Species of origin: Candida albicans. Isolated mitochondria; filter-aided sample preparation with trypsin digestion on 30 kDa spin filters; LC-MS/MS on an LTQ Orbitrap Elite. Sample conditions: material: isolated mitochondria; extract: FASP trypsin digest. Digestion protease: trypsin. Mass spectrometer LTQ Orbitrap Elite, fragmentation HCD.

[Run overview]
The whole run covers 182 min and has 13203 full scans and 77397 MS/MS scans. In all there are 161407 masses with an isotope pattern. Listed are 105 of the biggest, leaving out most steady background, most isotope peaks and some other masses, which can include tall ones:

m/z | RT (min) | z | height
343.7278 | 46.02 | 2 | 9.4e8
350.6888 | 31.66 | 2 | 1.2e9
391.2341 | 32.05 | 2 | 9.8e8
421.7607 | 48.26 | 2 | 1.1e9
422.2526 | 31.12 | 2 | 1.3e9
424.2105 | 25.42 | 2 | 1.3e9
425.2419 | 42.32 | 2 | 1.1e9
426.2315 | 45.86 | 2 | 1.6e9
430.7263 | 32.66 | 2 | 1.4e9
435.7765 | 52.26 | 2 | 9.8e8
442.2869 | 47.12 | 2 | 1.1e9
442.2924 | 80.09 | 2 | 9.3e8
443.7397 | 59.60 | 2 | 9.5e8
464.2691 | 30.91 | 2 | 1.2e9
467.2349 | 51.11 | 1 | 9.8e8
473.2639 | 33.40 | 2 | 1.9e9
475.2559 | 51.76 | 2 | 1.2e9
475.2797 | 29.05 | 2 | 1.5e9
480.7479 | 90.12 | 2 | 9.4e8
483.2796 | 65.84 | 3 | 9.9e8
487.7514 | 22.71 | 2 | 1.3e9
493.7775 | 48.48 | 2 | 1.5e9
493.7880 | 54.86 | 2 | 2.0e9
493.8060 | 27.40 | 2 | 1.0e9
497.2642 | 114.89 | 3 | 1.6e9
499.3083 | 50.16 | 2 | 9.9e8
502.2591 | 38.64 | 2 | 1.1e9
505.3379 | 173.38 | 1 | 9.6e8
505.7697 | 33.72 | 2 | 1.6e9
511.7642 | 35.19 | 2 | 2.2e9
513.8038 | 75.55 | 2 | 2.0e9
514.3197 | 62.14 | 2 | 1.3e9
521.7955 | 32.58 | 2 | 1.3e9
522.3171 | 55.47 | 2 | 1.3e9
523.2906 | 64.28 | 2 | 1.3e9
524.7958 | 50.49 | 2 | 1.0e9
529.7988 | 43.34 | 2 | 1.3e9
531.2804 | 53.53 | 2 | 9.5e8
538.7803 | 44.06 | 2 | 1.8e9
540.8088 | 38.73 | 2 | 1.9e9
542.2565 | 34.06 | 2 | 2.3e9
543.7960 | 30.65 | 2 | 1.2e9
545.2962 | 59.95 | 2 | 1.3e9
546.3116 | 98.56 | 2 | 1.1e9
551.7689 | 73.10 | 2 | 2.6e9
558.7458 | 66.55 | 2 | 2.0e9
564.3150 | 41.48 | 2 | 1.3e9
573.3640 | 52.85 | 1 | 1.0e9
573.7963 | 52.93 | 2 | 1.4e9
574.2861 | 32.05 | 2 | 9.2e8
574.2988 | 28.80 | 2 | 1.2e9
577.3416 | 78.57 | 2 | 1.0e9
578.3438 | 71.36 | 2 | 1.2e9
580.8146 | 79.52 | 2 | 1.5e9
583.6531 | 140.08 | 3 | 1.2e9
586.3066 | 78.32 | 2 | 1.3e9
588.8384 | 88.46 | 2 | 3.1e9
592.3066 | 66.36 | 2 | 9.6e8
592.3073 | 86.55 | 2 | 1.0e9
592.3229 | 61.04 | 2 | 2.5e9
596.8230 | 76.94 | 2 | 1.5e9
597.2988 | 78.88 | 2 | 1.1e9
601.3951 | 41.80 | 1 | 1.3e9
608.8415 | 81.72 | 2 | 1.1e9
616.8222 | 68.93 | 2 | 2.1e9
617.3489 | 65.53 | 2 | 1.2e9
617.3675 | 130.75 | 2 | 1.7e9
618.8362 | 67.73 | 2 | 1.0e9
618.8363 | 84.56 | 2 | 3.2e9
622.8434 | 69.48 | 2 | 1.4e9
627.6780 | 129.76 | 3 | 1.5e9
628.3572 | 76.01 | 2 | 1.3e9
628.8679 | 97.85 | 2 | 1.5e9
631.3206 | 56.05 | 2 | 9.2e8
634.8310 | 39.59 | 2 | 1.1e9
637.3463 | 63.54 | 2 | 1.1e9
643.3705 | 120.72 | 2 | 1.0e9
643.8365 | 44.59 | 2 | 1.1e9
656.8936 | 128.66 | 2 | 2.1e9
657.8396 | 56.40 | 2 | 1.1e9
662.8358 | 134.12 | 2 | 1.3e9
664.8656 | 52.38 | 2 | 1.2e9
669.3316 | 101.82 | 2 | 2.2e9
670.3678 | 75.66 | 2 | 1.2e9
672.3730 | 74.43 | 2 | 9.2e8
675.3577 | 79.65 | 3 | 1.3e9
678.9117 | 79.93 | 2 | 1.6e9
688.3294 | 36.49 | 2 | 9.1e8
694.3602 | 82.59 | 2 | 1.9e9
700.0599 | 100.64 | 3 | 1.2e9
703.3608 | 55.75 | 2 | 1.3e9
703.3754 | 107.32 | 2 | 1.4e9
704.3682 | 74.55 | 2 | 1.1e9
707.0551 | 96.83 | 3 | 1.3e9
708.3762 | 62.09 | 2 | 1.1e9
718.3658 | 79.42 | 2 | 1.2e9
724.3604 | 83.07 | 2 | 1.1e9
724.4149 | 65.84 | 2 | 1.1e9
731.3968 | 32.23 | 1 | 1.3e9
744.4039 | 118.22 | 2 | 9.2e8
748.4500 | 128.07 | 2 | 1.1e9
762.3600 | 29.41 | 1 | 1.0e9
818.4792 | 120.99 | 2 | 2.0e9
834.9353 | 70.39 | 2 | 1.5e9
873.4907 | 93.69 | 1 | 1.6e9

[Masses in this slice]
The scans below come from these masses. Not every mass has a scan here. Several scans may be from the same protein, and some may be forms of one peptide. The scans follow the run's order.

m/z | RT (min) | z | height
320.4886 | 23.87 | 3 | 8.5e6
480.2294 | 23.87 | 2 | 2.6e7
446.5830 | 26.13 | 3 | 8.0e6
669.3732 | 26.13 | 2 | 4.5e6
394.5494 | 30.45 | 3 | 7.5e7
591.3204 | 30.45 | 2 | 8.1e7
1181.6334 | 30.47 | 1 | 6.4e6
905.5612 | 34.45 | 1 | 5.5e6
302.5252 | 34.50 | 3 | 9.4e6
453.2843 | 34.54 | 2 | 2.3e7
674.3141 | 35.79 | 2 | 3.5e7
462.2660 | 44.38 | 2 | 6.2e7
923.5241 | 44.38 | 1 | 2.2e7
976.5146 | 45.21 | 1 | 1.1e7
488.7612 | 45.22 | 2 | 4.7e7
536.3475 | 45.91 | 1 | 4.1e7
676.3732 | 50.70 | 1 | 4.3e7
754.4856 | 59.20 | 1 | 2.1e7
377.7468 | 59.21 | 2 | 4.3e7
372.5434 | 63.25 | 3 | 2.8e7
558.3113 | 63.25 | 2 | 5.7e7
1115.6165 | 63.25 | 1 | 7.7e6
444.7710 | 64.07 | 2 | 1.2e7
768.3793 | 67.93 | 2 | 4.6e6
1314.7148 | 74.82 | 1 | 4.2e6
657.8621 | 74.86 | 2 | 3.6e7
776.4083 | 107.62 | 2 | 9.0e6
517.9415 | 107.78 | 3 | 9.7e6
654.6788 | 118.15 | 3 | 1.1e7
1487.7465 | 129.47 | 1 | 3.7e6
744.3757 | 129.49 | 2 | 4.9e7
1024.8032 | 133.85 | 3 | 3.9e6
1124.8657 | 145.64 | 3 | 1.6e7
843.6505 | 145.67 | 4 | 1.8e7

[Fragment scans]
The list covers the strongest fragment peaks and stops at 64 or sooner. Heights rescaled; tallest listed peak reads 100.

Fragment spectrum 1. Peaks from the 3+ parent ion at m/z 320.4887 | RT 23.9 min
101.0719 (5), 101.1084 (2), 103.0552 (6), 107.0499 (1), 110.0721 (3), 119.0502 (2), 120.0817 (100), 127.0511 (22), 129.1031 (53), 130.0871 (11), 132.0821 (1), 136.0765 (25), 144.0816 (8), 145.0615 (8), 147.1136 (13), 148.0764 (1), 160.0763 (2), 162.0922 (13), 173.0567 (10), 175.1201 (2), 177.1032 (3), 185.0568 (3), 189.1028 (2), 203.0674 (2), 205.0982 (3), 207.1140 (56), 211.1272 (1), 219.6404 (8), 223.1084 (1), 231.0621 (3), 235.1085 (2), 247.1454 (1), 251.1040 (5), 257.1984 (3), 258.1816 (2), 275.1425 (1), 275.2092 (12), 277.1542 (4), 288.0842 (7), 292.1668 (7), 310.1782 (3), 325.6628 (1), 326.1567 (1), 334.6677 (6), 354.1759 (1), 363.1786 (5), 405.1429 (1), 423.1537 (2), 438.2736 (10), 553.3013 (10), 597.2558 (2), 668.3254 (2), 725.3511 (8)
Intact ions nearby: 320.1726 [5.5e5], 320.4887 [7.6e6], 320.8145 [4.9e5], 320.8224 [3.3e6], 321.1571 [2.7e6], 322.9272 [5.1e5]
First choice: SFGDDYKK (99%)
Protein: very-long-chain enoyl-CoA reductase (TSC13, A0A1D8PCD8)
Annotated peaks: Imm-K (101.1084), Imm-F (120.0817), y1-H2O (129.1031), y1-NH3 (130.0871), Imm-Y (136.0765), internal-GD-CO (145.0615), y1 (147.1136), internal-GD (173.0567), internal-FG-CO (177.1032), internal-DD-CO (203.0674), internal-FG (205.0982), a2 (207.1140), y3-NH3²⁺ (211.1272), y3²⁺ (219.6404), internal-DD (231.0621), b2 (235.1085), y2-H2O (257.1984), y2-NH3 (258.1816), y2 (275.2092), y4²⁺ (277.1542), internal-GDD (288.0842), internal-YK (292.1668), y5-H2O²⁺ (325.6628), y5-NH3²⁺ (326.1567), y5²⁺ (334.6677), y6-H2O²⁺ (354.1759), y6²⁺ (363.1786), y3 (438.2736), y4 (553.3013), y5 (668.3254), y6 (725.3511)

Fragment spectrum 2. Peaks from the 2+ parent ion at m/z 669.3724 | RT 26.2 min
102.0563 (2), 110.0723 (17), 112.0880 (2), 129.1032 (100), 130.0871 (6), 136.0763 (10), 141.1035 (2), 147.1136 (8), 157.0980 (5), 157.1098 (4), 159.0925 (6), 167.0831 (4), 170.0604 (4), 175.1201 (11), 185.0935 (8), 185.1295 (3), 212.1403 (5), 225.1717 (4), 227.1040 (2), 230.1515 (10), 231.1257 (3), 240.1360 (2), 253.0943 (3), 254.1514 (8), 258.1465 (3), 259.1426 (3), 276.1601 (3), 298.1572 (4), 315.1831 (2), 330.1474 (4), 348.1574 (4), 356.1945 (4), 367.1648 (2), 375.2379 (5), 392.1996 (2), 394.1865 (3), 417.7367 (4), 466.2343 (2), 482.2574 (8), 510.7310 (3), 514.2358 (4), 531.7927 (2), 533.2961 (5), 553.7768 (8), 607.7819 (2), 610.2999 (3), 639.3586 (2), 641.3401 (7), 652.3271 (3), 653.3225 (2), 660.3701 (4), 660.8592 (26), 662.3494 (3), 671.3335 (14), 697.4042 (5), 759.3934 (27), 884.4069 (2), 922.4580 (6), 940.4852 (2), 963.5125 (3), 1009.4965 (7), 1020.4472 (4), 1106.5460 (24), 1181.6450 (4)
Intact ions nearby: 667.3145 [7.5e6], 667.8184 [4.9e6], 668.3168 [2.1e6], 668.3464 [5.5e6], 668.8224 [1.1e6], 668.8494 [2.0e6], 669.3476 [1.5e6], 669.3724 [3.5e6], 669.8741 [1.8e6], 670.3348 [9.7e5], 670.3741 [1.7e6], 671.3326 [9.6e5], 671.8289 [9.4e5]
First choice: RLQVAEHEVTR (99%)
Protein: 37S ribosomal protein MRP2, mitochondrial (MRP2, Q5AJZ7)
Annotated peaks: Imm-E (102.0563), Imm-H (110.0723), Imm-R-NH3 (112.0880), y1-H2O (157.1098), y1 (175.1201), y2-NH3 (259.1426), y3 (375.2379), b7²⁺ (417.7367), b8²⁺ (482.2574), b9²⁺ (531.7927), y5 (641.3401), prec-H2O²⁺ (660.3701), prec-NH3²⁺ (660.8592), b6 (697.4042), y8 (940.4852), b8 (963.5125), y10 (1181.6450)
Likely interfering peptide: TKPSYPEGTVEK [z=2] - y1 (147.1136), b2 (230.1515), y5 (533.2961), y7 (759.3934), y8 (922.4580), y9 (1009.4965), y10 (1106.5460)

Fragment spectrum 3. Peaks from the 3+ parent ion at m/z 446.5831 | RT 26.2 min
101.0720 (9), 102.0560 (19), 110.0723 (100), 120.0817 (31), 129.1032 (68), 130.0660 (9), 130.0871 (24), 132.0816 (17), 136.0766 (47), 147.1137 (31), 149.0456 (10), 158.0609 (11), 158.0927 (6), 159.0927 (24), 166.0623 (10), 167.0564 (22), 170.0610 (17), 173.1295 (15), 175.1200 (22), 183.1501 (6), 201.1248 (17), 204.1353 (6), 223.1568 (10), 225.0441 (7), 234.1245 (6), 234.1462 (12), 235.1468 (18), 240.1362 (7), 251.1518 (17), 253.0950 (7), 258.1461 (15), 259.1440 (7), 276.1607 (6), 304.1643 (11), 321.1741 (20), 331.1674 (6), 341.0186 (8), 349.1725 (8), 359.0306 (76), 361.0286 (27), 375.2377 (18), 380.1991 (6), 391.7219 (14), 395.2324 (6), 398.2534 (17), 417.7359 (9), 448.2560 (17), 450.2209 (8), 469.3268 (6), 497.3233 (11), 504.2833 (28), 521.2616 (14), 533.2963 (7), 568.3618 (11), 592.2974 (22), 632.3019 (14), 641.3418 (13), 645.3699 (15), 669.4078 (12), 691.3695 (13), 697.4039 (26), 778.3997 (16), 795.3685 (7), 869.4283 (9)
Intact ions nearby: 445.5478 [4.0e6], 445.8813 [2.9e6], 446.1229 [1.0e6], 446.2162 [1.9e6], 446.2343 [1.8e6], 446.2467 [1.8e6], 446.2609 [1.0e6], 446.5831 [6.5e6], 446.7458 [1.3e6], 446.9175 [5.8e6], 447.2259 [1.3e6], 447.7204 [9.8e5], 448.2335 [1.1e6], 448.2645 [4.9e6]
Same neutral mass as scan 2, at another charge and at about the same time. Recurring here: scan 2's b6, b7²⁺, y1, y3 and y5.
First choice: RLQVAEHEVTR (99%)
Protein: 37S ribosomal protein MRP2, mitochondrial (MRP2, Q5AJZ7)
Annotated peaks: Imm-Q (101.0720), Imm-E (102.0560), Imm-H (110.0723), y1-NH3 (158.0927), y1 (175.1200), y2-NH3 (259.1440), y5²⁺ (321.1741), y3 (375.2377), b3 (398.2534), b7²⁺ (417.7359), a4 (469.3268), b4 (497.3233), y4 (504.2833), b5 (568.3618), y5 (641.3418), a6 (669.4078), b6 (697.4039)
Likely interfering peptide: LSVAATSDK [z=2] - y1 (147.1137), b2 (201.1248), y3 (349.1725), y4 (450.2209), y5 (521.2616), y6 (592.2974), y7 (691.3695), y8 (778.3997)

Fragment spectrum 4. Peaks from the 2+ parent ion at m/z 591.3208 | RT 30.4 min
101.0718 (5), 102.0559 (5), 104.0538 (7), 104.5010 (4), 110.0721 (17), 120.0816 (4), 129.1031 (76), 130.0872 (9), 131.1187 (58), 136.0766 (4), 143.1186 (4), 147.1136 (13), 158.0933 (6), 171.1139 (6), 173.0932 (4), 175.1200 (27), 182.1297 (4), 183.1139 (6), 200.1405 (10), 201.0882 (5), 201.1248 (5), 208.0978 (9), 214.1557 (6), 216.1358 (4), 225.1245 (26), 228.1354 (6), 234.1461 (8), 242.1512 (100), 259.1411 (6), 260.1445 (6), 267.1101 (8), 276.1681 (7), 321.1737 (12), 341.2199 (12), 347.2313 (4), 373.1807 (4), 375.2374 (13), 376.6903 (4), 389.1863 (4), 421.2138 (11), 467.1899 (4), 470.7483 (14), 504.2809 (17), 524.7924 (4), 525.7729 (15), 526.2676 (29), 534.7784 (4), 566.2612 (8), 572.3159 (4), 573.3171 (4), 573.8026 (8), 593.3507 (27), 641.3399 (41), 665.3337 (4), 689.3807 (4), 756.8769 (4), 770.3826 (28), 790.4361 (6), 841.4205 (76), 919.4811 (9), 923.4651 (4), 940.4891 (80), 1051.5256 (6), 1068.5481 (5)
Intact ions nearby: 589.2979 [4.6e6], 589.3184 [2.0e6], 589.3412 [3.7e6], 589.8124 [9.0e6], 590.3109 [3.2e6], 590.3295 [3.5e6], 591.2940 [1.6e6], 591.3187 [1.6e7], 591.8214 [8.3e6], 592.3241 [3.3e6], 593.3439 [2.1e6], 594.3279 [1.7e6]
Compared with scan 3, the neutral mass is about 156.10 Da lighter. Recurring here: scan 3's y1, y3, y4, y5 and y5²⁺. Moved by the same mass: scan 3's b3 to 242.1512 (b2 here), b4 to 341.2199 (b3 here).
First choice: LQVAEHEVTR (99%)
Protein: 37S ribosomal protein MRP2, mitochondrial (MRP2, Q5AJZ7)
Annotated peaks: Imm-Q (101.0718), Imm-E (102.0559), Imm-H (110.0721), internal-VA-CO (143.1186), y1-NH3 (158.0933), internal-VA (171.1139), internal-AE-CO (173.0932), y1 (175.1200), internal-VT-H2O (183.1139), internal-QV-CO (200.1405), internal-AE (201.0882), internal-VT (201.1248), a2 (214.1557), b2-NH3 (225.1245), internal-QV (228.1354), b2 (242.1512), y2-NH3 (259.1411), internal-EH (267.1101), y2 (276.1681), y5²⁺ (321.1737), b3 (341.2199), y3 (375.2374), y6-H2O²⁺ (376.6903), y7²⁺ (421.2138), internal-AEHE (467.1899), y8²⁺ (470.7483), y4 (504.2809), y9-H2O²⁺ (525.7729), y9-NH3²⁺ (526.2676), y9²⁺ (534.7784), y5 (641.3399), y6 (770.3826), y7 (841.4205), y8-NH3 (923.4651), y8 (940.4891), y9-NH3 (1051.5256), y9 (1068.5481)
Likely interfering peptide: MKETAEAALSK [z=2] - y1 (147.1136), y2 (234.1461), b2 (260.1445), y3 (347.2313), b3 (389.1863), y8 (790.4361), y9 (919.4811)

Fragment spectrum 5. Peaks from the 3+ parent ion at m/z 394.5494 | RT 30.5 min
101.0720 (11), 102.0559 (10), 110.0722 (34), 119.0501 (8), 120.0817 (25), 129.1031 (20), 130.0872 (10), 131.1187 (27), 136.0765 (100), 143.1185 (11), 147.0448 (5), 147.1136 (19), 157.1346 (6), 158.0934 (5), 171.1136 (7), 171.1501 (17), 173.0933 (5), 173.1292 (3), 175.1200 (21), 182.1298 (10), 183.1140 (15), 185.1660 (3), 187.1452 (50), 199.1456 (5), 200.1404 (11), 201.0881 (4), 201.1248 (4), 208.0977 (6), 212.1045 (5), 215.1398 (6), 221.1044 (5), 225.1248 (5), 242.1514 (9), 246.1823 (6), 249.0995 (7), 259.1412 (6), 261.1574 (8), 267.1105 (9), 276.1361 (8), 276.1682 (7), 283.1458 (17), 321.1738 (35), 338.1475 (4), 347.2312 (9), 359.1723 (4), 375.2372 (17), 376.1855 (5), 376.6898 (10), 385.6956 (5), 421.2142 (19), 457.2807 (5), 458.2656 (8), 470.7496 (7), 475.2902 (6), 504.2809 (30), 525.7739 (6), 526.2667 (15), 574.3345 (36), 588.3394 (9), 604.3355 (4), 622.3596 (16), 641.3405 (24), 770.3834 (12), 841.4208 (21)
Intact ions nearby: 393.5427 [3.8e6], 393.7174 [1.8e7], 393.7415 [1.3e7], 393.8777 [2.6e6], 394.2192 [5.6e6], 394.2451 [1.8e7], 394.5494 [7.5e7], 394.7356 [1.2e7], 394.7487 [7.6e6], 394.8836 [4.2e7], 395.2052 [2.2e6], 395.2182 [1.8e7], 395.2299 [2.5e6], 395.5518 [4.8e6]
Same neutral mass as scan 4, at another charge and at about the same time. Recurring here: that scan's y3, y4, y5, y5²⁺, y6, y7, y7²⁺ and y8²⁺.
First choice: LQVAEHEVTR (99%)
Protein: 37S ribosomal protein MRP2, mitochondrial (MRP2, Q5AJZ7)
Annotated peaks: Imm-Q (101.0720), Imm-E (102.0559), Imm-H (110.0722), y1-NH3 (158.0934), y1 (175.1200), b2-NH3 (225.1248), b2 (242.1514), y2-NH3 (259.1412), y2 (276.1682), y5²⁺ (321.1738), internal-AEH (338.1475), y3 (375.2372), y6-H2O²⁺ (376.6898), y6²⁺ (385.6956), y7²⁺ (421.2142), y8²⁺ (470.7496), y4 (504.2809), y9-H2O²⁺ (525.7739), y9-NH3²⁺ (526.2667), y5 (641.3405), y6 (770.3834), y7 (841.4208)

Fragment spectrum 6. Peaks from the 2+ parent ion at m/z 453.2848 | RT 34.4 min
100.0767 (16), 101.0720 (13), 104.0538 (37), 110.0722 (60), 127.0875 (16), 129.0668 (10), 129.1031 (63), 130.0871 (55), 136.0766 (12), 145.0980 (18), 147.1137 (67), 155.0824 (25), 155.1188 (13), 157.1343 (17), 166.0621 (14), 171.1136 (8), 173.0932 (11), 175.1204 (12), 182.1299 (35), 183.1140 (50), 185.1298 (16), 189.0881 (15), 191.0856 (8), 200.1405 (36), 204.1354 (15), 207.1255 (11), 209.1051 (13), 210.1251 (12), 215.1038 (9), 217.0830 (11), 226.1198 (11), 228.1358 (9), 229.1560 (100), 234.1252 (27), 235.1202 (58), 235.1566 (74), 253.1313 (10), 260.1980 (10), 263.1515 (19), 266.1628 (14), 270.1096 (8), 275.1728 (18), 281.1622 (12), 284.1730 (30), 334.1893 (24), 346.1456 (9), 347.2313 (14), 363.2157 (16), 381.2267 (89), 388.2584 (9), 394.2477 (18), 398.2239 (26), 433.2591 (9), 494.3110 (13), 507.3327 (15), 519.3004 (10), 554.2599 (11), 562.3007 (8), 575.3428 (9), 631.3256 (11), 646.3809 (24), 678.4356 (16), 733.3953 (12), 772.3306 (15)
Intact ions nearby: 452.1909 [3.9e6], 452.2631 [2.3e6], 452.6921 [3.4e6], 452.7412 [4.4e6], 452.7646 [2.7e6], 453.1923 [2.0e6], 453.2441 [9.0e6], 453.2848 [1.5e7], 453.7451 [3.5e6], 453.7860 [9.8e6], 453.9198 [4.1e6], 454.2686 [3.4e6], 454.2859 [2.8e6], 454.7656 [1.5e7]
First choice: QVALIPHK (99%)
Protein: very-long-chain enoyl-CoA reductase (TSC13, A0A1D8PCD8)
Annotated peaks: a1 (101.0720), Imm-H (110.0722), y1-H2O (129.1031), y1-NH3 (130.0871), y1 (147.1137), a2 (200.1405), b2-H2O (210.1251), b2 (228.1358), y2-H2O (266.1628), b3-H2O (281.1622), y2 (284.1730), y3-H2O (363.2157), y3 (381.2267), b4-H2O (394.2477), y4 (494.3110), b5-H2O (507.3327), y6 (678.4356)

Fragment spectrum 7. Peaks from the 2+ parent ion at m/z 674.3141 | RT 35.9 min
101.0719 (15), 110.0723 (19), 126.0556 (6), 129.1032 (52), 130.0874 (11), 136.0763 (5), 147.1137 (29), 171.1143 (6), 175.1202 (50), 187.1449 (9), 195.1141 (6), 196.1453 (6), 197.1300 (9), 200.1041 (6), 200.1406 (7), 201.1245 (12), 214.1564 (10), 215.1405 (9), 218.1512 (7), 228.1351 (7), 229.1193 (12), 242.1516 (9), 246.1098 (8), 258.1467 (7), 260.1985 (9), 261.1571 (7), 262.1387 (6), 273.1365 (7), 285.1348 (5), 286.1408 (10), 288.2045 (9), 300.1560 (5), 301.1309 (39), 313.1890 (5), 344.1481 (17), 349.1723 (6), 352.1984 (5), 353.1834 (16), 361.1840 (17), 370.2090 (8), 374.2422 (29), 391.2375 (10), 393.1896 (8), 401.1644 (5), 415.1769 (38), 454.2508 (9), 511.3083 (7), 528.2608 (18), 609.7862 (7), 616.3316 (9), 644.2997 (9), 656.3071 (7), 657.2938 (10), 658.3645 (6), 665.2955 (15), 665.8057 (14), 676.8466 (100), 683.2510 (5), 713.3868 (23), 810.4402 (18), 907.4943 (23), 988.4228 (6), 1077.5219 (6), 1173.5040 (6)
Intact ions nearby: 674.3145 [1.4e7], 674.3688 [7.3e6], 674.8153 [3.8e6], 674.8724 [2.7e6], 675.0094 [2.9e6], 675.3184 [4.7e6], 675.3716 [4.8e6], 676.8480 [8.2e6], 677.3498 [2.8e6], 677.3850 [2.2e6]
First choice: no confident match

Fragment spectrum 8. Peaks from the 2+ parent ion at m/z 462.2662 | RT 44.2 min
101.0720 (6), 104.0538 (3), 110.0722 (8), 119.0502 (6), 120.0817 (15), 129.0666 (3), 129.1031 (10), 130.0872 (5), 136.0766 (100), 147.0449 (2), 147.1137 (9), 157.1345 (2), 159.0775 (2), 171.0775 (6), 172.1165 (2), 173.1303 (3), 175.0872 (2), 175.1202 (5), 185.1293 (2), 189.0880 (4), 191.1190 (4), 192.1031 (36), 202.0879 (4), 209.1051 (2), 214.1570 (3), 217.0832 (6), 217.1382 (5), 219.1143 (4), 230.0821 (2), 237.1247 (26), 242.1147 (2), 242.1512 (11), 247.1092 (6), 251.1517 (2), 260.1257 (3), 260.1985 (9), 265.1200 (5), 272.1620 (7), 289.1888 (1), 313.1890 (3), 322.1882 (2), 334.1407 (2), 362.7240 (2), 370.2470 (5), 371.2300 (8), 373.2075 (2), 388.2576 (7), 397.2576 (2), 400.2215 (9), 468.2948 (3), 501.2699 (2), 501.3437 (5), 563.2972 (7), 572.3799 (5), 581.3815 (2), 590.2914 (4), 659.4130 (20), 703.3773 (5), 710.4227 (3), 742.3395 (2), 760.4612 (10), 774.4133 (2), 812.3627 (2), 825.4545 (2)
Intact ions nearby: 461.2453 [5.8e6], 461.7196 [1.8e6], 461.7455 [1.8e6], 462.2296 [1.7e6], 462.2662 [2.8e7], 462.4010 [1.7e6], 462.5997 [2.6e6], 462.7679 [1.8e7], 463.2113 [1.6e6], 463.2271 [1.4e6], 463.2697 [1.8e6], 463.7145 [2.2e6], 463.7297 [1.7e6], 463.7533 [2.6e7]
First choice: YTSAIQIK (99%)
Protein: 37S ribosomal protein MRP2, mitochondrial (MRP2, Q5AJZ7)
Annotated peaks: Imm-Q (101.0720), y1-H2O (129.1031), y1-NH3 (130.0872), Imm-Y (136.0766), y1 (147.1137), internal-AI-CO (157.1345), internal-SA (159.0775), internal-TS-H2O (171.0775), internal-AI (185.1293), internal-TS (189.0880), internal-IQ-CO (214.1570), a2 (237.1247), internal-TSA-H2O (242.1147), internal-IQ (242.1512), b2-H2O (247.1092), internal-TSA (260.1257), y2 (260.1985), b2 (265.1200), internal-SAI (272.1620), internal-AIQ (313.1890), b3-H2O (334.1407), y3-H2O (370.2470), y3-NH3 (371.2300), internal-TSAI (373.2075), y3 (388.2576), internal-SAIQ (400.2215), y4 (501.3437), y5 (572.3799), y6 (659.4130), y7 (760.4612)

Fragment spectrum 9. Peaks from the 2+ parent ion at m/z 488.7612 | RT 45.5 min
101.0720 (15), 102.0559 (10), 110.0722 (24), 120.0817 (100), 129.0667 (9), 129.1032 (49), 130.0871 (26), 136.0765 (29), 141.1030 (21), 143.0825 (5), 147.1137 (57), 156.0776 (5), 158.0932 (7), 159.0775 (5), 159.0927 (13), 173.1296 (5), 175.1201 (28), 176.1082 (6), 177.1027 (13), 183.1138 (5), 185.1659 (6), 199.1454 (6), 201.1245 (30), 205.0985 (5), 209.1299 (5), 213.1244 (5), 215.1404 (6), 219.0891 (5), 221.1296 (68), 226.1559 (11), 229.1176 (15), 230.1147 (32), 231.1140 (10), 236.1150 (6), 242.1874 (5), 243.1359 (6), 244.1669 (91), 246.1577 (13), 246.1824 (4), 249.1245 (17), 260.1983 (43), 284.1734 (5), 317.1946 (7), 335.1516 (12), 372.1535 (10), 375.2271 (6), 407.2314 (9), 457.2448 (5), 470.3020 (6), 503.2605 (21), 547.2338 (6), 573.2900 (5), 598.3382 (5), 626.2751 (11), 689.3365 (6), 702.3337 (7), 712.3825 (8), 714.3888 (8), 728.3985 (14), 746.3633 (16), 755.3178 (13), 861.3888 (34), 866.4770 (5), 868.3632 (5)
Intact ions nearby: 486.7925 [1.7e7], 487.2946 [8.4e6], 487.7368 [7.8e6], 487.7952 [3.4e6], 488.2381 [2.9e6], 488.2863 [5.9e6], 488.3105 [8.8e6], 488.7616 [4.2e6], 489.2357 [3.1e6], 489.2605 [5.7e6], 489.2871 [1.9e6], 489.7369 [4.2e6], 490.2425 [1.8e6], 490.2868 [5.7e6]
First choice: TFAENGIPK (85%)
Protein: very-long-chain enoyl-CoA reductase (TSC13, A0A1D8PCD8)
Annotated peaks: Imm-E (102.0559), Imm-F (120.0817), y1-H2O (129.1032), y1-NH3 (130.0871), y1 (147.1137), a2 (221.1296), y2-H2O (226.1559), b2-H2O (231.1140), y2 (244.1669), b2 (249.1245), internal-AENG (372.1535), y7 (728.3985)

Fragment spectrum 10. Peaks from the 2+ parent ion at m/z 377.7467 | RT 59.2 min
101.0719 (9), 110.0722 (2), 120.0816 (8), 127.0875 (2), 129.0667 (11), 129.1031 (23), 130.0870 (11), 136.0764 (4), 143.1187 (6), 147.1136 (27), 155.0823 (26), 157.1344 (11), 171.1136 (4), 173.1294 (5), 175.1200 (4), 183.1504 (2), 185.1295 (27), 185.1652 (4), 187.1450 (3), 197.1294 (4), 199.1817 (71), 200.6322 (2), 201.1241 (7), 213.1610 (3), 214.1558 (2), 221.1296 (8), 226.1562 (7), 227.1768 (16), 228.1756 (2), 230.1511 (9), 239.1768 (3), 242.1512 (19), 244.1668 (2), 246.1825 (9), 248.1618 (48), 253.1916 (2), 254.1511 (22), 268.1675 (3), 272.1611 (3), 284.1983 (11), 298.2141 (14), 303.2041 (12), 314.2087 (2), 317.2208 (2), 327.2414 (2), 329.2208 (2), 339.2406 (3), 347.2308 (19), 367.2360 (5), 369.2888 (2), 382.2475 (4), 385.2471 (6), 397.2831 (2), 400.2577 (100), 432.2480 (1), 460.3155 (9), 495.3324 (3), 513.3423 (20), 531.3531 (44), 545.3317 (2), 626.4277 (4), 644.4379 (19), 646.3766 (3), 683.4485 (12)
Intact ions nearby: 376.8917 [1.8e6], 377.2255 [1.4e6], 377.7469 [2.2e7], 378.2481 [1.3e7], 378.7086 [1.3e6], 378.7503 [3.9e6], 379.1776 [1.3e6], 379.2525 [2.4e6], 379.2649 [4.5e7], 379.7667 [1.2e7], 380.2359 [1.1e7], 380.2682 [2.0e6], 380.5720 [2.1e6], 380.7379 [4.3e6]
First choice: AGLIPGVK (99%)
Protein: 37S ribosomal protein MRP2, mitochondrial (MRP2, Q5AJZ7)
Annotated peaks: a2 (101.0719), b2 (129.0667), y1-H2O (129.1031), y1-NH3 (130.0870), y1 (147.1136), y4²⁺ (200.6322), a3 (214.1558), b3 (242.1512), y2 (246.1825), internal-PGV (254.1511), internal-IPG (268.1675), internal-GLI (284.1983), y3 (303.2041), internal-IPGV (367.2360), y4-H2O (382.2475), y4 (400.2577), y5 (513.3423), y6 (626.4277), y7 (683.4485)

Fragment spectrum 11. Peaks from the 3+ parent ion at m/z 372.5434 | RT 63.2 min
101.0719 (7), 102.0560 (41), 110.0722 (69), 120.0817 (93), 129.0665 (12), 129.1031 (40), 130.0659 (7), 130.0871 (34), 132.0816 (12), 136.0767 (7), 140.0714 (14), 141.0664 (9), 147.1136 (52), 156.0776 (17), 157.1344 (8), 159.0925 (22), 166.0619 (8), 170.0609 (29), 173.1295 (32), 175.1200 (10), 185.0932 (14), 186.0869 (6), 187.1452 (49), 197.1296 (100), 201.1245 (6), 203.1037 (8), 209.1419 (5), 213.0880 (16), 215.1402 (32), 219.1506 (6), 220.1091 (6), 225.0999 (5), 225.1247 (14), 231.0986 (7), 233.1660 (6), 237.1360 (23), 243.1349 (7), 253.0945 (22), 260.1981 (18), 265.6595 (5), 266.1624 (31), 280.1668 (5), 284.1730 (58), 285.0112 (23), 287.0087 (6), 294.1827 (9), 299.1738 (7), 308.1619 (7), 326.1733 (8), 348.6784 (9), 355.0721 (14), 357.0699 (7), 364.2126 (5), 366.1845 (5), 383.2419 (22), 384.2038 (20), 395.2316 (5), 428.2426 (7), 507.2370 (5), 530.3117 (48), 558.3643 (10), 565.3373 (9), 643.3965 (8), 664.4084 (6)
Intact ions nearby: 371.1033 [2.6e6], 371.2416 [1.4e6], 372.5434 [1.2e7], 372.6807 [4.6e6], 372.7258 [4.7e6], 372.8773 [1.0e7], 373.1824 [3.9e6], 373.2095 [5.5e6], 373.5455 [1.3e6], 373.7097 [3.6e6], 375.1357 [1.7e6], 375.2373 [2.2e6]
First choice: ELETIFVHK (99%)
Protein: very-long-chain enoyl-CoA reductase (TSC13, A0A1D8PCD8)
Annotated peaks: a1 (102.0560), Imm-H (110.0722), Imm-F (120.0817), y1-H2O (129.1031), y1-NH3 (130.0871), y1 (147.1136), internal-ET-CO (203.1037), internal-VH-CO (209.1419), internal-ET-H2O (213.0880), a2 (215.1402), b2-H2O (225.1247), internal-ET (231.0986), internal-VH (237.1360), b2 (243.1349), y4²⁺ (265.6595), y2-H2O (266.1624), y2 (284.1730), y6-NH3²⁺ (364.2126), y3 (383.2419), internal-FVH (384.2038), y7-H2O²⁺ (428.2426), y4 (530.3117), y5 (643.3965)

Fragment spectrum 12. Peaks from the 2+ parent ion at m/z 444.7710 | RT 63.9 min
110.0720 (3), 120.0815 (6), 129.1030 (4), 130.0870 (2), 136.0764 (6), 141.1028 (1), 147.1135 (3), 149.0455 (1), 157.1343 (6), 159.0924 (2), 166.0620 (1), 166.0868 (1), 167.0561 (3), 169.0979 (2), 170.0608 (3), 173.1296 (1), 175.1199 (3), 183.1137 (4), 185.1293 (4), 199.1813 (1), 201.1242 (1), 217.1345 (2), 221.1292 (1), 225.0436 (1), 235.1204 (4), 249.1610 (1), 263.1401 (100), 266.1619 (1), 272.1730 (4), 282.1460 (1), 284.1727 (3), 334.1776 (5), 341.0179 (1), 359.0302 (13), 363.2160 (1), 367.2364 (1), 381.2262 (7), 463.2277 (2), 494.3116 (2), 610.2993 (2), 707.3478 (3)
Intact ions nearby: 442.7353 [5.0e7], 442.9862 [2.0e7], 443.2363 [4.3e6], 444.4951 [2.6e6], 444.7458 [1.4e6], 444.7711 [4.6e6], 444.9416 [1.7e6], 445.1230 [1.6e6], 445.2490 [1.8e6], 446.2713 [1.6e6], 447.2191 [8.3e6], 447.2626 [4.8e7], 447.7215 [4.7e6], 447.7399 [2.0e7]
Compared with scan 6, this peptide measures about 17.03 Da lighter. Recurring here: that scan's y1, y2, y3 and y4.
First choice: (pyro)-QVALIPHK (90%)
Protein: very-long-chain enoyl-CoA reductase (TSC13, A0A1D8PCD8)
Annotated peaks: Imm-H (110.0720), y1-H2O (129.1030), y1-NH3 (130.0870), y1 (147.1135), a2 (183.1137), y2-H2O (266.1619), b3 (282.1460), y2 (284.1727), y3-H2O (363.2160), y3 (381.2262), y4 (494.3116)

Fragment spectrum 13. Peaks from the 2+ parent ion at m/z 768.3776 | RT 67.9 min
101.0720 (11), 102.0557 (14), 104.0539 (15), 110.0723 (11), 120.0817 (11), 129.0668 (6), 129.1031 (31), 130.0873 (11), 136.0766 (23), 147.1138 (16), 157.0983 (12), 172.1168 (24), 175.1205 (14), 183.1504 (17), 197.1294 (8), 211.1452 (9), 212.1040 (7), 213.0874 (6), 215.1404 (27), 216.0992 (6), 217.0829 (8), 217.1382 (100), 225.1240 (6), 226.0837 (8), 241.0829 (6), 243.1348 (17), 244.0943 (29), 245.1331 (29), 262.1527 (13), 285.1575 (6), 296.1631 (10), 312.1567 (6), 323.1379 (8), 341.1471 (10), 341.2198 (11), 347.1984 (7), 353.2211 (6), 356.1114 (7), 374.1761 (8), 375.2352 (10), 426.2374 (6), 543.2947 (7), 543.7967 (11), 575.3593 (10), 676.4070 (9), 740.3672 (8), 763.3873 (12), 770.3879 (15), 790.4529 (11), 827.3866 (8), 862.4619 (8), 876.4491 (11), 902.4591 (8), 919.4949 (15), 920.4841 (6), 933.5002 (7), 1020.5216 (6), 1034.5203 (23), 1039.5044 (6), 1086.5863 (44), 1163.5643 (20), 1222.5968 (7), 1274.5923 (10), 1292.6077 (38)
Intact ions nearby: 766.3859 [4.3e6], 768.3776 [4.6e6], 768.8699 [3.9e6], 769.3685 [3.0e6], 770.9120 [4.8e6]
First choice: unassigned

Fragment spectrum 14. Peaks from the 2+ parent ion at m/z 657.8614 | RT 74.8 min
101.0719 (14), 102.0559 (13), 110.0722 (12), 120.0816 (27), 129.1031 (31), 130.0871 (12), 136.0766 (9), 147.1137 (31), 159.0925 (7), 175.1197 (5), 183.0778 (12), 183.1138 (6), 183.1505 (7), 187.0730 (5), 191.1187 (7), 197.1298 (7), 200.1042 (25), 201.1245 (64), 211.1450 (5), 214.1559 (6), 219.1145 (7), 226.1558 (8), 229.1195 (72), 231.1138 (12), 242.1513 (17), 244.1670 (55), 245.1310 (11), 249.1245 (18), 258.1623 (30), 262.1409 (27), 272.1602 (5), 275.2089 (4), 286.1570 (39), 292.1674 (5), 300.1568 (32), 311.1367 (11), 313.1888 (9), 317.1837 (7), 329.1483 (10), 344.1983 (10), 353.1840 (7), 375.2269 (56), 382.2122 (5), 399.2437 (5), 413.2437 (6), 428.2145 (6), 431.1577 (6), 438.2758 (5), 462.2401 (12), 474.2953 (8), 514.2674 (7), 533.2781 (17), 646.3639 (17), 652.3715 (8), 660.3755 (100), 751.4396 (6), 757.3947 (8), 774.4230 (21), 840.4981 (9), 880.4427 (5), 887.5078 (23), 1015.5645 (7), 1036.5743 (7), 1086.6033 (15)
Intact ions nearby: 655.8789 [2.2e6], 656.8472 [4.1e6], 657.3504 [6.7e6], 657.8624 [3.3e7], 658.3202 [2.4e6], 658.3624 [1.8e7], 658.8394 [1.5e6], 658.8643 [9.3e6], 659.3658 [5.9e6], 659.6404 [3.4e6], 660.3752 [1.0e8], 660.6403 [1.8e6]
First choice: VEAQLQLASMPK (99%)
Protein: 37S ribosomal protein MRP2, mitochondrial (MRP2, Q5AJZ7)
Annotated peaks: Imm-Q (101.0719), Imm-E (102.0559), y1-H2O (129.1031), y1-NH3 (130.0871), y1 (147.1137), a2 (201.1245), y2-H2O (226.1558), b2 (229.1195), y2 (244.1670), a3 (272.1602), b3 (300.1568), internal-EAQ-H2O (311.1367), internal-AQL (313.1888), internal-EAQ (329.1483), b4 (428.2145), y4 (462.2401), y5 (533.2781), y6 (646.3639), y7-NH3 (757.3947), y7 (774.4230), y8 (887.5078), y9 (1015.5645), y10 (1086.6033)

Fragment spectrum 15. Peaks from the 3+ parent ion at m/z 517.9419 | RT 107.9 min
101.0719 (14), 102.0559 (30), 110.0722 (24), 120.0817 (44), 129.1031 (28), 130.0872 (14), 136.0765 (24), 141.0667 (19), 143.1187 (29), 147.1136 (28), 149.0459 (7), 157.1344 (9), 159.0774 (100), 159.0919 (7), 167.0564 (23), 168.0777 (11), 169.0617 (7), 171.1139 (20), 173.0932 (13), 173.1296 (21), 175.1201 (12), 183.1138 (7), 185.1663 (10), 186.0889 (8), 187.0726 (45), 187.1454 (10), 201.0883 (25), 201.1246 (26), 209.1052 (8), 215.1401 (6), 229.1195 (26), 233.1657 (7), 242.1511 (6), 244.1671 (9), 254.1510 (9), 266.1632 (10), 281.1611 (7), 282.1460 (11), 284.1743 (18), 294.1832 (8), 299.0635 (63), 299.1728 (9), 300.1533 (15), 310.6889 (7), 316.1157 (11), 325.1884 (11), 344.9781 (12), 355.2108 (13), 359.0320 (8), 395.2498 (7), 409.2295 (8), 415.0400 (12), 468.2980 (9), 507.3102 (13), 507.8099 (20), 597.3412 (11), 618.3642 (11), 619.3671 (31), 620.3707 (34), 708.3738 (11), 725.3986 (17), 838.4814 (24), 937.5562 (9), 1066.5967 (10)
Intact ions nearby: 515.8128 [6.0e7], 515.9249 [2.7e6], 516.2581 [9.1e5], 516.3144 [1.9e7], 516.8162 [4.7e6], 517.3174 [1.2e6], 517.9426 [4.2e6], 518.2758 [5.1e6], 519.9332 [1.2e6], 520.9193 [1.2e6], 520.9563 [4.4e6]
First choice: DAEAVEVLQEIAHK (99%)
Protein: Major facilitator superfamily (MFS) profile domain-containing protein (CAALFM_C701510WA, Q5AGW0)
Annotated peaks: Imm-Q (101.0719), Imm-E (102.0559), Imm-H (110.0722), y1-H2O (129.1031), y1-NH3 (130.0872), y1 (147.1136), a2 (159.0774), b2-H2O (169.0617), b2 (187.0726), y2-H2O (266.1632), y2 (284.1743), y5²⁺ (299.1728), b3 (316.1157), y3 (355.2108), y4 (468.2980), y5 (597.3412), y6-NH3 (708.3738), y6 (725.3986), y7 (838.4814), y8 (937.5562), y9 (1066.5967)

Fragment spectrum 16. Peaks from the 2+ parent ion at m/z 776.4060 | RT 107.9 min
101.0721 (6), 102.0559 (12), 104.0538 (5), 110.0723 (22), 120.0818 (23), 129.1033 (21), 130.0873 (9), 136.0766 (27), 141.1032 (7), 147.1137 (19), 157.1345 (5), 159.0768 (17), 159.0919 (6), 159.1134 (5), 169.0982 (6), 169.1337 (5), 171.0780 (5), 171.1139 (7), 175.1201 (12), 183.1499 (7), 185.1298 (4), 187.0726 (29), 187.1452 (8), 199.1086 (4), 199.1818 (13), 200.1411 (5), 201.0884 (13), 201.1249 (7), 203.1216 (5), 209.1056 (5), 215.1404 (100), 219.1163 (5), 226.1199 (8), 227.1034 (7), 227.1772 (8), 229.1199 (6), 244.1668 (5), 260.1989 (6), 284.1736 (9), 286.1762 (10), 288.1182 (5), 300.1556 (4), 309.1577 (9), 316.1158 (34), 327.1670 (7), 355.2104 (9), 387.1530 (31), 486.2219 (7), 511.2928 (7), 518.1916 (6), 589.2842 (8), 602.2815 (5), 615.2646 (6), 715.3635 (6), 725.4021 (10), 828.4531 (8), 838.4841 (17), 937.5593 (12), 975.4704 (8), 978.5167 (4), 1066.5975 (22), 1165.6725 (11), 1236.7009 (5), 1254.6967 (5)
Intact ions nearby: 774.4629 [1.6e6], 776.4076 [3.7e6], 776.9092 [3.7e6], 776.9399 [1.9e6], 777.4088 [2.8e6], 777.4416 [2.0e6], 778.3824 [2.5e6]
Same neutral mass as scan 15, in a different charge state and at about the same time. Recurring here: that scan's b3, y1, y2, y3, y6, y7, y8 and y9.
First choice: DAEAVEVLQEIAHK (99%)
Protein: Major facilitator superfamily (MFS) profile domain-containing protein (CAALFM_C701510WA, Q5AGW0)
Annotated peaks: Imm-Q (101.0721), Imm-E (102.0559), Imm-H (110.0723), y1-H2O (129.1033), y1-NH3 (130.0873), y1 (147.1137), a2 (159.0768), b2 (187.0726), y2 (284.1736), a3 (288.1182), internal-EAV (300.1556), b3 (316.1158), y3 (355.2104), b4 (387.1530), b5 (486.2219), b6 (615.2646), y6 (725.4021), y7 (838.4841), y8 (937.5593), y9 (1066.5975), y10 (1165.6725), y11 (1236.7009)

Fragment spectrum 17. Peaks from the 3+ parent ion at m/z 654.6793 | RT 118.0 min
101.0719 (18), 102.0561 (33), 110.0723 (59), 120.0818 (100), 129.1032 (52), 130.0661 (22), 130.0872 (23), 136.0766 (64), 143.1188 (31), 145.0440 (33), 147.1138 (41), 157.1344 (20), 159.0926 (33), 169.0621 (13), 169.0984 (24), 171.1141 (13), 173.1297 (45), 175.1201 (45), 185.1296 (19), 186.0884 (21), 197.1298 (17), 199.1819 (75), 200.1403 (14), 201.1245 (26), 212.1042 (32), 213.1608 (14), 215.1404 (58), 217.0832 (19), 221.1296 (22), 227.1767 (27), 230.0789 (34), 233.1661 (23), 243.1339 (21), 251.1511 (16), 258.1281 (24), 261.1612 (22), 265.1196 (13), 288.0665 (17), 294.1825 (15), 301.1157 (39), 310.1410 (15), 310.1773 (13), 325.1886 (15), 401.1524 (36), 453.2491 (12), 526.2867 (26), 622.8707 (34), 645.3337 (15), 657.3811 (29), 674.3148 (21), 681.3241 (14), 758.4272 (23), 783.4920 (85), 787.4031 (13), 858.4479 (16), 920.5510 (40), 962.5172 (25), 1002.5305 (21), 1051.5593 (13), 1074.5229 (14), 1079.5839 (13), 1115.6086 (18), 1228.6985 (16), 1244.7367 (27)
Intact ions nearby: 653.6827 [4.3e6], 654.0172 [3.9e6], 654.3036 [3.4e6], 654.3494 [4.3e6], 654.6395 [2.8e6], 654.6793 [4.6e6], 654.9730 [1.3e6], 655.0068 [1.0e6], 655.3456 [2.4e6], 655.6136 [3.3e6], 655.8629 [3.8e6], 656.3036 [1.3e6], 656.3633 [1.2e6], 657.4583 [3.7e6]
First choice: LIN(deam)DAIDEIGFTPYHLK at M+2 (75%)
Protein: Major facilitator superfamily (MFS) profile domain-containing protein (CAALFM_C701510WA, Q5AGW0), if the peptide is right
Annotated peaks: Imm-E (102.0561), Imm-H (110.0723), Imm-F (120.0818), y1-H2O (129.1032), y1-NH3 (130.0872), Imm-Y (136.0766), y1 (147.1138), a2 (199.1819), b2 (227.1767), y7²⁺ (453.2491), y5 (657.3811), y6 (758.4272), y8 (962.5172)

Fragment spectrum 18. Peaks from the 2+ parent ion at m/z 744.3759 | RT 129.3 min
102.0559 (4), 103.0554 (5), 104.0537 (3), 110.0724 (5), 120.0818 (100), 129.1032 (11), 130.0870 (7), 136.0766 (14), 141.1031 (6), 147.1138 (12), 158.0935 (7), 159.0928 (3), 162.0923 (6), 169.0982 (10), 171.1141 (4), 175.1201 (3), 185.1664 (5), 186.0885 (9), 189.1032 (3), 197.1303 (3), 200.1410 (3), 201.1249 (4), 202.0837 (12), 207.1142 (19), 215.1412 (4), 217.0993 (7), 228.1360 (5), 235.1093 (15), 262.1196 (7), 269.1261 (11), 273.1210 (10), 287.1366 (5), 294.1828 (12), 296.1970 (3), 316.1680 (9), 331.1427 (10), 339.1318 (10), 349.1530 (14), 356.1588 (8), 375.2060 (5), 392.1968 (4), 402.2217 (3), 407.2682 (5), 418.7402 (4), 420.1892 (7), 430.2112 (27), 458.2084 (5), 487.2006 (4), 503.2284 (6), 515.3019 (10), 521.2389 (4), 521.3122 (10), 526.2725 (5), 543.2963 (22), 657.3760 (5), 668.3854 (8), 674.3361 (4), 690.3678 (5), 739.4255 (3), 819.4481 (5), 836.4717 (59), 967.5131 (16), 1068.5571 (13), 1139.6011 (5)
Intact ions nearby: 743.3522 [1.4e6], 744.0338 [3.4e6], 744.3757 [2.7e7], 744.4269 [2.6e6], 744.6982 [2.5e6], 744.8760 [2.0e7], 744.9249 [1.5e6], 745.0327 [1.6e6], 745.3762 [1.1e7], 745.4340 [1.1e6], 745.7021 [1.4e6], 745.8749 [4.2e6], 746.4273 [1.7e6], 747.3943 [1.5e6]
First choice: FSNATMPAFNIFK (99%)
Protein: very-long-chain enoyl-CoA reductase (TSC13, A0A1D8PCD8)
Annotated peaks: Imm-M (104.0537), Imm-F (120.0818), y1-H2O (129.1032), y1-NH3 (130.0870), internal-PA-CO (141.1031), y1 (147.1138), internal-NA-CO (158.0935), internal-PA (169.0982), internal-NA (186.0885), internal-NI-CO (200.1410), internal-SN (202.0837), a2 (207.1142), b2-H2O (217.0993), internal-NI (228.1360), b2 (235.1093), internal-FN (262.1196), internal-NAT-H2O (269.1261), internal-SNA (273.1210), internal-NAT (287.1366), y2 (294.1828), internal-PAF (316.1680), b3-H2O (331.1427), b3 (349.1530), internal-FNI (375.2060), a4 (392.1968), y3 (407.2682), y7²⁺ (418.7402), b4 (420.1892), internal-PAFN (430.2112), b5-H2O (503.2284), b5 (521.2389), y4 (521.3122), y9-NH3²⁺ (526.2725), internal-PAFNI (543.2963), y5 (668.3854), internal-PAFNIF (690.3678), y6 (739.4255), y7-NH3 (819.4481), y7 (836.4717), y8 (967.5131), y9 (1068.5571), y10 (1139.6011)

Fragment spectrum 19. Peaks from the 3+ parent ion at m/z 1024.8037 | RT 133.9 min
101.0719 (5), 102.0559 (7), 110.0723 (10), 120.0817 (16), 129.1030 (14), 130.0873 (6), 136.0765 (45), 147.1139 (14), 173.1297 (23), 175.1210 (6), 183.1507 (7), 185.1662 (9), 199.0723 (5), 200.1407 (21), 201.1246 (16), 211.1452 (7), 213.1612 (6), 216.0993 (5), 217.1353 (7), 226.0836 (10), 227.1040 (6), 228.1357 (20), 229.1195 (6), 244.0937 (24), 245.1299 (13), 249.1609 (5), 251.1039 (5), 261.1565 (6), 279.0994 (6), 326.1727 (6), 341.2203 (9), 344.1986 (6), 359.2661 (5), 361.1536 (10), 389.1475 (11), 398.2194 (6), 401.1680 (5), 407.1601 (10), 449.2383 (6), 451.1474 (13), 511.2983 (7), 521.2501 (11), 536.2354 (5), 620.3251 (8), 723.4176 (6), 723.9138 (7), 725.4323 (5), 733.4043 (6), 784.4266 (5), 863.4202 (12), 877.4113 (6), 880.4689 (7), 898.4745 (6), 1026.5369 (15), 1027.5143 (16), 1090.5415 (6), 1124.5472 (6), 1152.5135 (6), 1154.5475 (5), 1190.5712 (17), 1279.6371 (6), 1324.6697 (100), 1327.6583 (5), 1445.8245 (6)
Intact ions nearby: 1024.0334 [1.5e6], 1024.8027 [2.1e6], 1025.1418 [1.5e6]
First choice: ENYLEDSTSSEFDMVGLEANDTILHNK at M+1 (90%)
Protein: Major facilitator superfamily (MFS) profile domain-containing protein (CAALFM_C701510WA, Q5AGW0)
Annotated peaks: a1 (102.0559), Imm-H (110.0723), Imm-F (120.0817), y1-H2O (129.1030), y1-NH3 (130.0873), Imm-Y (136.0765), y1 (147.1139), a2 (216.0993), b2-H2O (226.0836), b2 (244.0937), y2 (261.1565), b3-H2O (389.1475), y3 (398.2194), b3 (407.1601), y4 (511.2983), y6 (725.4323), y21²⁺ (1154.5475), y12 (1324.6697)

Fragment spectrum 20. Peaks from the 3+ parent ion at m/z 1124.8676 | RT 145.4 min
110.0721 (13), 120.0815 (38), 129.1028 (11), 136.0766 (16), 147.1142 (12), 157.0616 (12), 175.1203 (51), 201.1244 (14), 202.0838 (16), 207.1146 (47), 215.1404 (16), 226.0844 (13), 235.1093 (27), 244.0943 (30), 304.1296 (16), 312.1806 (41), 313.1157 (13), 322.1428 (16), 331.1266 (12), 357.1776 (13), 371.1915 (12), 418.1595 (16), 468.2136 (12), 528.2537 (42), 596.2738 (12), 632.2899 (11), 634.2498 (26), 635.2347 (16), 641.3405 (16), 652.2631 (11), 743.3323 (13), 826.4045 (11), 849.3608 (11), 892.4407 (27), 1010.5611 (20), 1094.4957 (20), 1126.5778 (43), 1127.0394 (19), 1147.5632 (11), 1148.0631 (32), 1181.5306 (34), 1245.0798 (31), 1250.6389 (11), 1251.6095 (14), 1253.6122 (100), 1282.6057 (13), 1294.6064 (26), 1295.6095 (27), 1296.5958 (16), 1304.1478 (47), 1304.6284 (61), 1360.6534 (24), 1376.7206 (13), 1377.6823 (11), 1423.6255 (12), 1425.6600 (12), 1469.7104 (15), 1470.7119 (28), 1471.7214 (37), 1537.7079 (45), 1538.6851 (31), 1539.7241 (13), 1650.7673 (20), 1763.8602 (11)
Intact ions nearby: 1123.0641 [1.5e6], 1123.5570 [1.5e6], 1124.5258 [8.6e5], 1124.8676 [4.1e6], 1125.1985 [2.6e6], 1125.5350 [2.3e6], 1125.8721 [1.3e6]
First choice: SFSSNELTPDSSVQELINELSSDNHISEHR at M+1 (99%)
Protein: very-long-chain enoyl-CoA reductase (TSC13, A0A1D8PCD8)
Annotated peaks: Imm-H (110.0721), Imm-F (120.0815), y1 (175.1203), internal-LS (201.1244), internal-SN (202.0838), a2 (207.1146), internal-LT (215.1404), internal-NE-H2O (226.0844), b2 (235.1093), internal-NE (244.0943), b3-H2O (304.1296), y2 (312.1806), internal-SNE-H2O (313.1157), b3 (322.1428), internal-SNE (331.1266), internal-NEL (357.1776), internal-QEL (371.1915), internal-SSNE (418.1595), y4 (528.2537), b6-H2O (634.2498), b6-NH3 (635.2347), y5 (641.3405), b6 (652.2631), b8-NH3 (849.3608), y7 (892.4407), y9 (1094.4957), y20²⁺ (1147.5632), y20²⁺+i (1148.0631), y10 (1181.5306), y22-NH3²⁺ (1245.0798), y22²⁺ (1253.6122), y11 (1294.6064), y23-NH3²⁺ (1295.6095), y23²⁺ (1304.1478), y24²⁺ (1360.6534), y13 (1537.7079), y14 (1650.7673), y15 (1763.8602)

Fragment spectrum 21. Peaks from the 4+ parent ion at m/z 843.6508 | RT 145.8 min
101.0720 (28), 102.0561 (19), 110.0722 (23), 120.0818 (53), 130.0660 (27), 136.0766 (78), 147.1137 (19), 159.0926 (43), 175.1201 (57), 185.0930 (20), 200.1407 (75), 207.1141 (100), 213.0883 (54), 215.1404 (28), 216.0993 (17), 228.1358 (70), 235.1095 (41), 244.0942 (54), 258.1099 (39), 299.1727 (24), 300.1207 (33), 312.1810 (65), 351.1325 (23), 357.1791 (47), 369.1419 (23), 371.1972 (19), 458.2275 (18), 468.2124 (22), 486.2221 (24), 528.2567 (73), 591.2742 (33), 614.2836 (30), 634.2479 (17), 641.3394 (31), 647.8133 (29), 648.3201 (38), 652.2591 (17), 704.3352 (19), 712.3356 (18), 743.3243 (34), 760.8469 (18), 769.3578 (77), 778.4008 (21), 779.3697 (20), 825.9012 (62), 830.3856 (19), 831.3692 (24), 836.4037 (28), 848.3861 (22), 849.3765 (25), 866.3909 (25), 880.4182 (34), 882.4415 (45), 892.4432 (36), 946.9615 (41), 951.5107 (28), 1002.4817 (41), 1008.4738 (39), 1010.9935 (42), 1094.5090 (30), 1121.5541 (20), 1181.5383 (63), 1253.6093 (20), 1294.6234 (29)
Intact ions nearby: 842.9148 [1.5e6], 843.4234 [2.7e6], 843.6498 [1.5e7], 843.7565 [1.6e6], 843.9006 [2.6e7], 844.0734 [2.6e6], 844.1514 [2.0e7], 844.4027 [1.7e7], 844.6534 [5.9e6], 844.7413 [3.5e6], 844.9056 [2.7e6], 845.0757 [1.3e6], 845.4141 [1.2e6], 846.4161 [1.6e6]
First choice: SFSSNELTPDSSVQELINELSSDNHISEHR (99%)
Protein: very-long-chain enoyl-CoA reductase (TSC13, A0A1D8PCD8)
Annotated peaks: Imm-Q (101.0720), Imm-E (102.0561), Imm-H (110.0722), Imm-F (120.0818), y1 (175.1201), internal-PD-CO (185.0930), a2 (207.1141), internal-PD (213.0883), internal-LT (215.1404), internal-NE-CO (216.0993), b2 (235.1095), internal-NE (244.0942), internal-QE (258.1099), internal-PDS (300.1207), y2 (312.1810), internal-NEL (357.1791), internal-QEL (371.1972), internal-NELT (458.2275), internal-PDSSV (486.2221), y4 (528.2567), y10²⁺ (591.2742), internal-PDSSVQ (614.2836), b6-H2O (634.2479), y5 (641.3394), y11²⁺ (647.8133), b6 (652.2591), y12²⁺ (712.3356), y13-NH3²⁺ (760.8469), y13²⁺ (769.3578), y6 (778.4008), y14²⁺ (825.9012), b8-H2O (848.3861), b8-NH3 (849.3765), b8 (866.3909), y15²⁺ (882.4415), y7 (892.4432), y16²⁺ (946.9615), y17-NH3²⁺ (1002.4817), y17²⁺ (1010.9935), y9 (1094.5090), y10 (1181.5383), y22²⁺ (1253.6093), y11 (1294.6234)
Likely interfering peptide: NIAAGNYPSWTAYIQTMTEAEAK [z=3] - y1 (147.1137), b2 (228.1358), b3 (299.1727), y6 (648.3201), y7 (779.3697), y8 (880.4182), y9 (1008.4738), y10 (1121.5541)

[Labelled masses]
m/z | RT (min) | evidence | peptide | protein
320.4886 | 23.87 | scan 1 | SFGDDYKK | TSC13
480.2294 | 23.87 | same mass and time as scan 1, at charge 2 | SFGDDYKK | TSC13
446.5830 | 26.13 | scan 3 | RLQVAEHEVTR | MRP2
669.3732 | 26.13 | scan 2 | RLQVAEHEVTR | MRP2
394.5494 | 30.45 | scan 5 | LQVAEHEVTR | MRP2
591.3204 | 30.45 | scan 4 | LQVAEHEVTR | MRP2
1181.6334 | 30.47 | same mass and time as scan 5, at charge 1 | LQVAEHEVTR | MRP2
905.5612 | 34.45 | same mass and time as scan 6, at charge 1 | QVALIPHK | TSC13
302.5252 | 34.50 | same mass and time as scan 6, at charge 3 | QVALIPHK | TSC13
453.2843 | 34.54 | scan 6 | QVALIPHK | TSC13
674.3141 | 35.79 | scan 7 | unlabelled | -
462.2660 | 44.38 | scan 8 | YTSAIQIK | MRP2
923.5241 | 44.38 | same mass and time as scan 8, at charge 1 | YTSAIQIK | MRP2
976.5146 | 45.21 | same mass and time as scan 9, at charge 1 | TFAENGIPK | TSC13
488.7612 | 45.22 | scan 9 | TFAENGIPK | TSC13
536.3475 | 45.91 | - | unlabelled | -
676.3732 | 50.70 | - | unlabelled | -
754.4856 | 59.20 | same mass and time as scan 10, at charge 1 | AGLIPGVK | MRP2
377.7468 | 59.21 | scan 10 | AGLIPGVK | MRP2
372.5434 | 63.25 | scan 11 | ELETIFVHK | TSC13
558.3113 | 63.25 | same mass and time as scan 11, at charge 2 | ELETIFVHK | TSC13
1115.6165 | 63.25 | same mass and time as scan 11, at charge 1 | ELETIFVHK | TSC13
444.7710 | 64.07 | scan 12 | (pyro)-QVALIPHK | TSC13
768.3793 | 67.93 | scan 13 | unlabelled | -
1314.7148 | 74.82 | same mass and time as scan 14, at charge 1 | VEAQLQLASMPK | MRP2
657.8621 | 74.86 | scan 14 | VEAQLQLASMPK | MRP2
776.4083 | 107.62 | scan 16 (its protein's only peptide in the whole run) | DAEAVEVLQEIAHK | Major facilitator superfamily (MFS) profile domain-containing protein (Q5AGW0) (rests on one peptide)
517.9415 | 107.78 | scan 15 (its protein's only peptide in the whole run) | DAEAVEVLQEIAHK | Major facilitator superfamily (MFS) profile domain-containing protein (Q5AGW0) (rests on one peptide)
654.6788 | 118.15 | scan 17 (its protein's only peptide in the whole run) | LIN(deam)DAIDEIGFTPYHLK at M+2 (uncertain) | Major facilitator superfamily (MFS) profile domain-containing protein (Q5AGW0), if the peptide is right (rests on one peptide)
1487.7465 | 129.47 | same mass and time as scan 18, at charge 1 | FSNATMPAFNIFK | TSC13
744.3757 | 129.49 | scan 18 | FSNATMPAFNIFK | TSC13
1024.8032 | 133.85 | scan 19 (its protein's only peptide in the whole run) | ENYLEDSTSSEFDMVGLEANDTILHNK at M+1 | Major facilitator superfamily (MFS) profile domain-containing protein (Q5AGW0) (rests on one peptide)
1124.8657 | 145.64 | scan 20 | SFSSNELTPDSSVQELINELSSDNHISEHR at M+1 | TSC13
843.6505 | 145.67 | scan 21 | SFSSNELTPDSSVQELINELSSDNHISEHR | TSC13

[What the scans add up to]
- Scans 1, 6, 9, 11, 12, 18, 20 and 21: 6 peptides of very-long-chain enoyl-CoA reductase (TSC13, A0A1D8PCD8). These scans cover residues 15-44, 55-71, 140-161 and 294-301 of its 312 residues.
- Scans 2, 3, 4, 5, 8, 10 and 14: 5 peptides of 37S ribosomal protein MRP2, mitochondrial (MRP2, Q5AJZ7). These scans cover residues 28-38, 56-75 and 104-111 of its 115 residues.
- Scans 15, 16 and 19: 2 peptides of Major facilitator superfamily (MFS) profile domain-containing protein (CAALFM_C701510WA, Q5AGW0). These scans cover residues 47-73 and 292-305 of its 547 residues. Scan 17 may belong here too.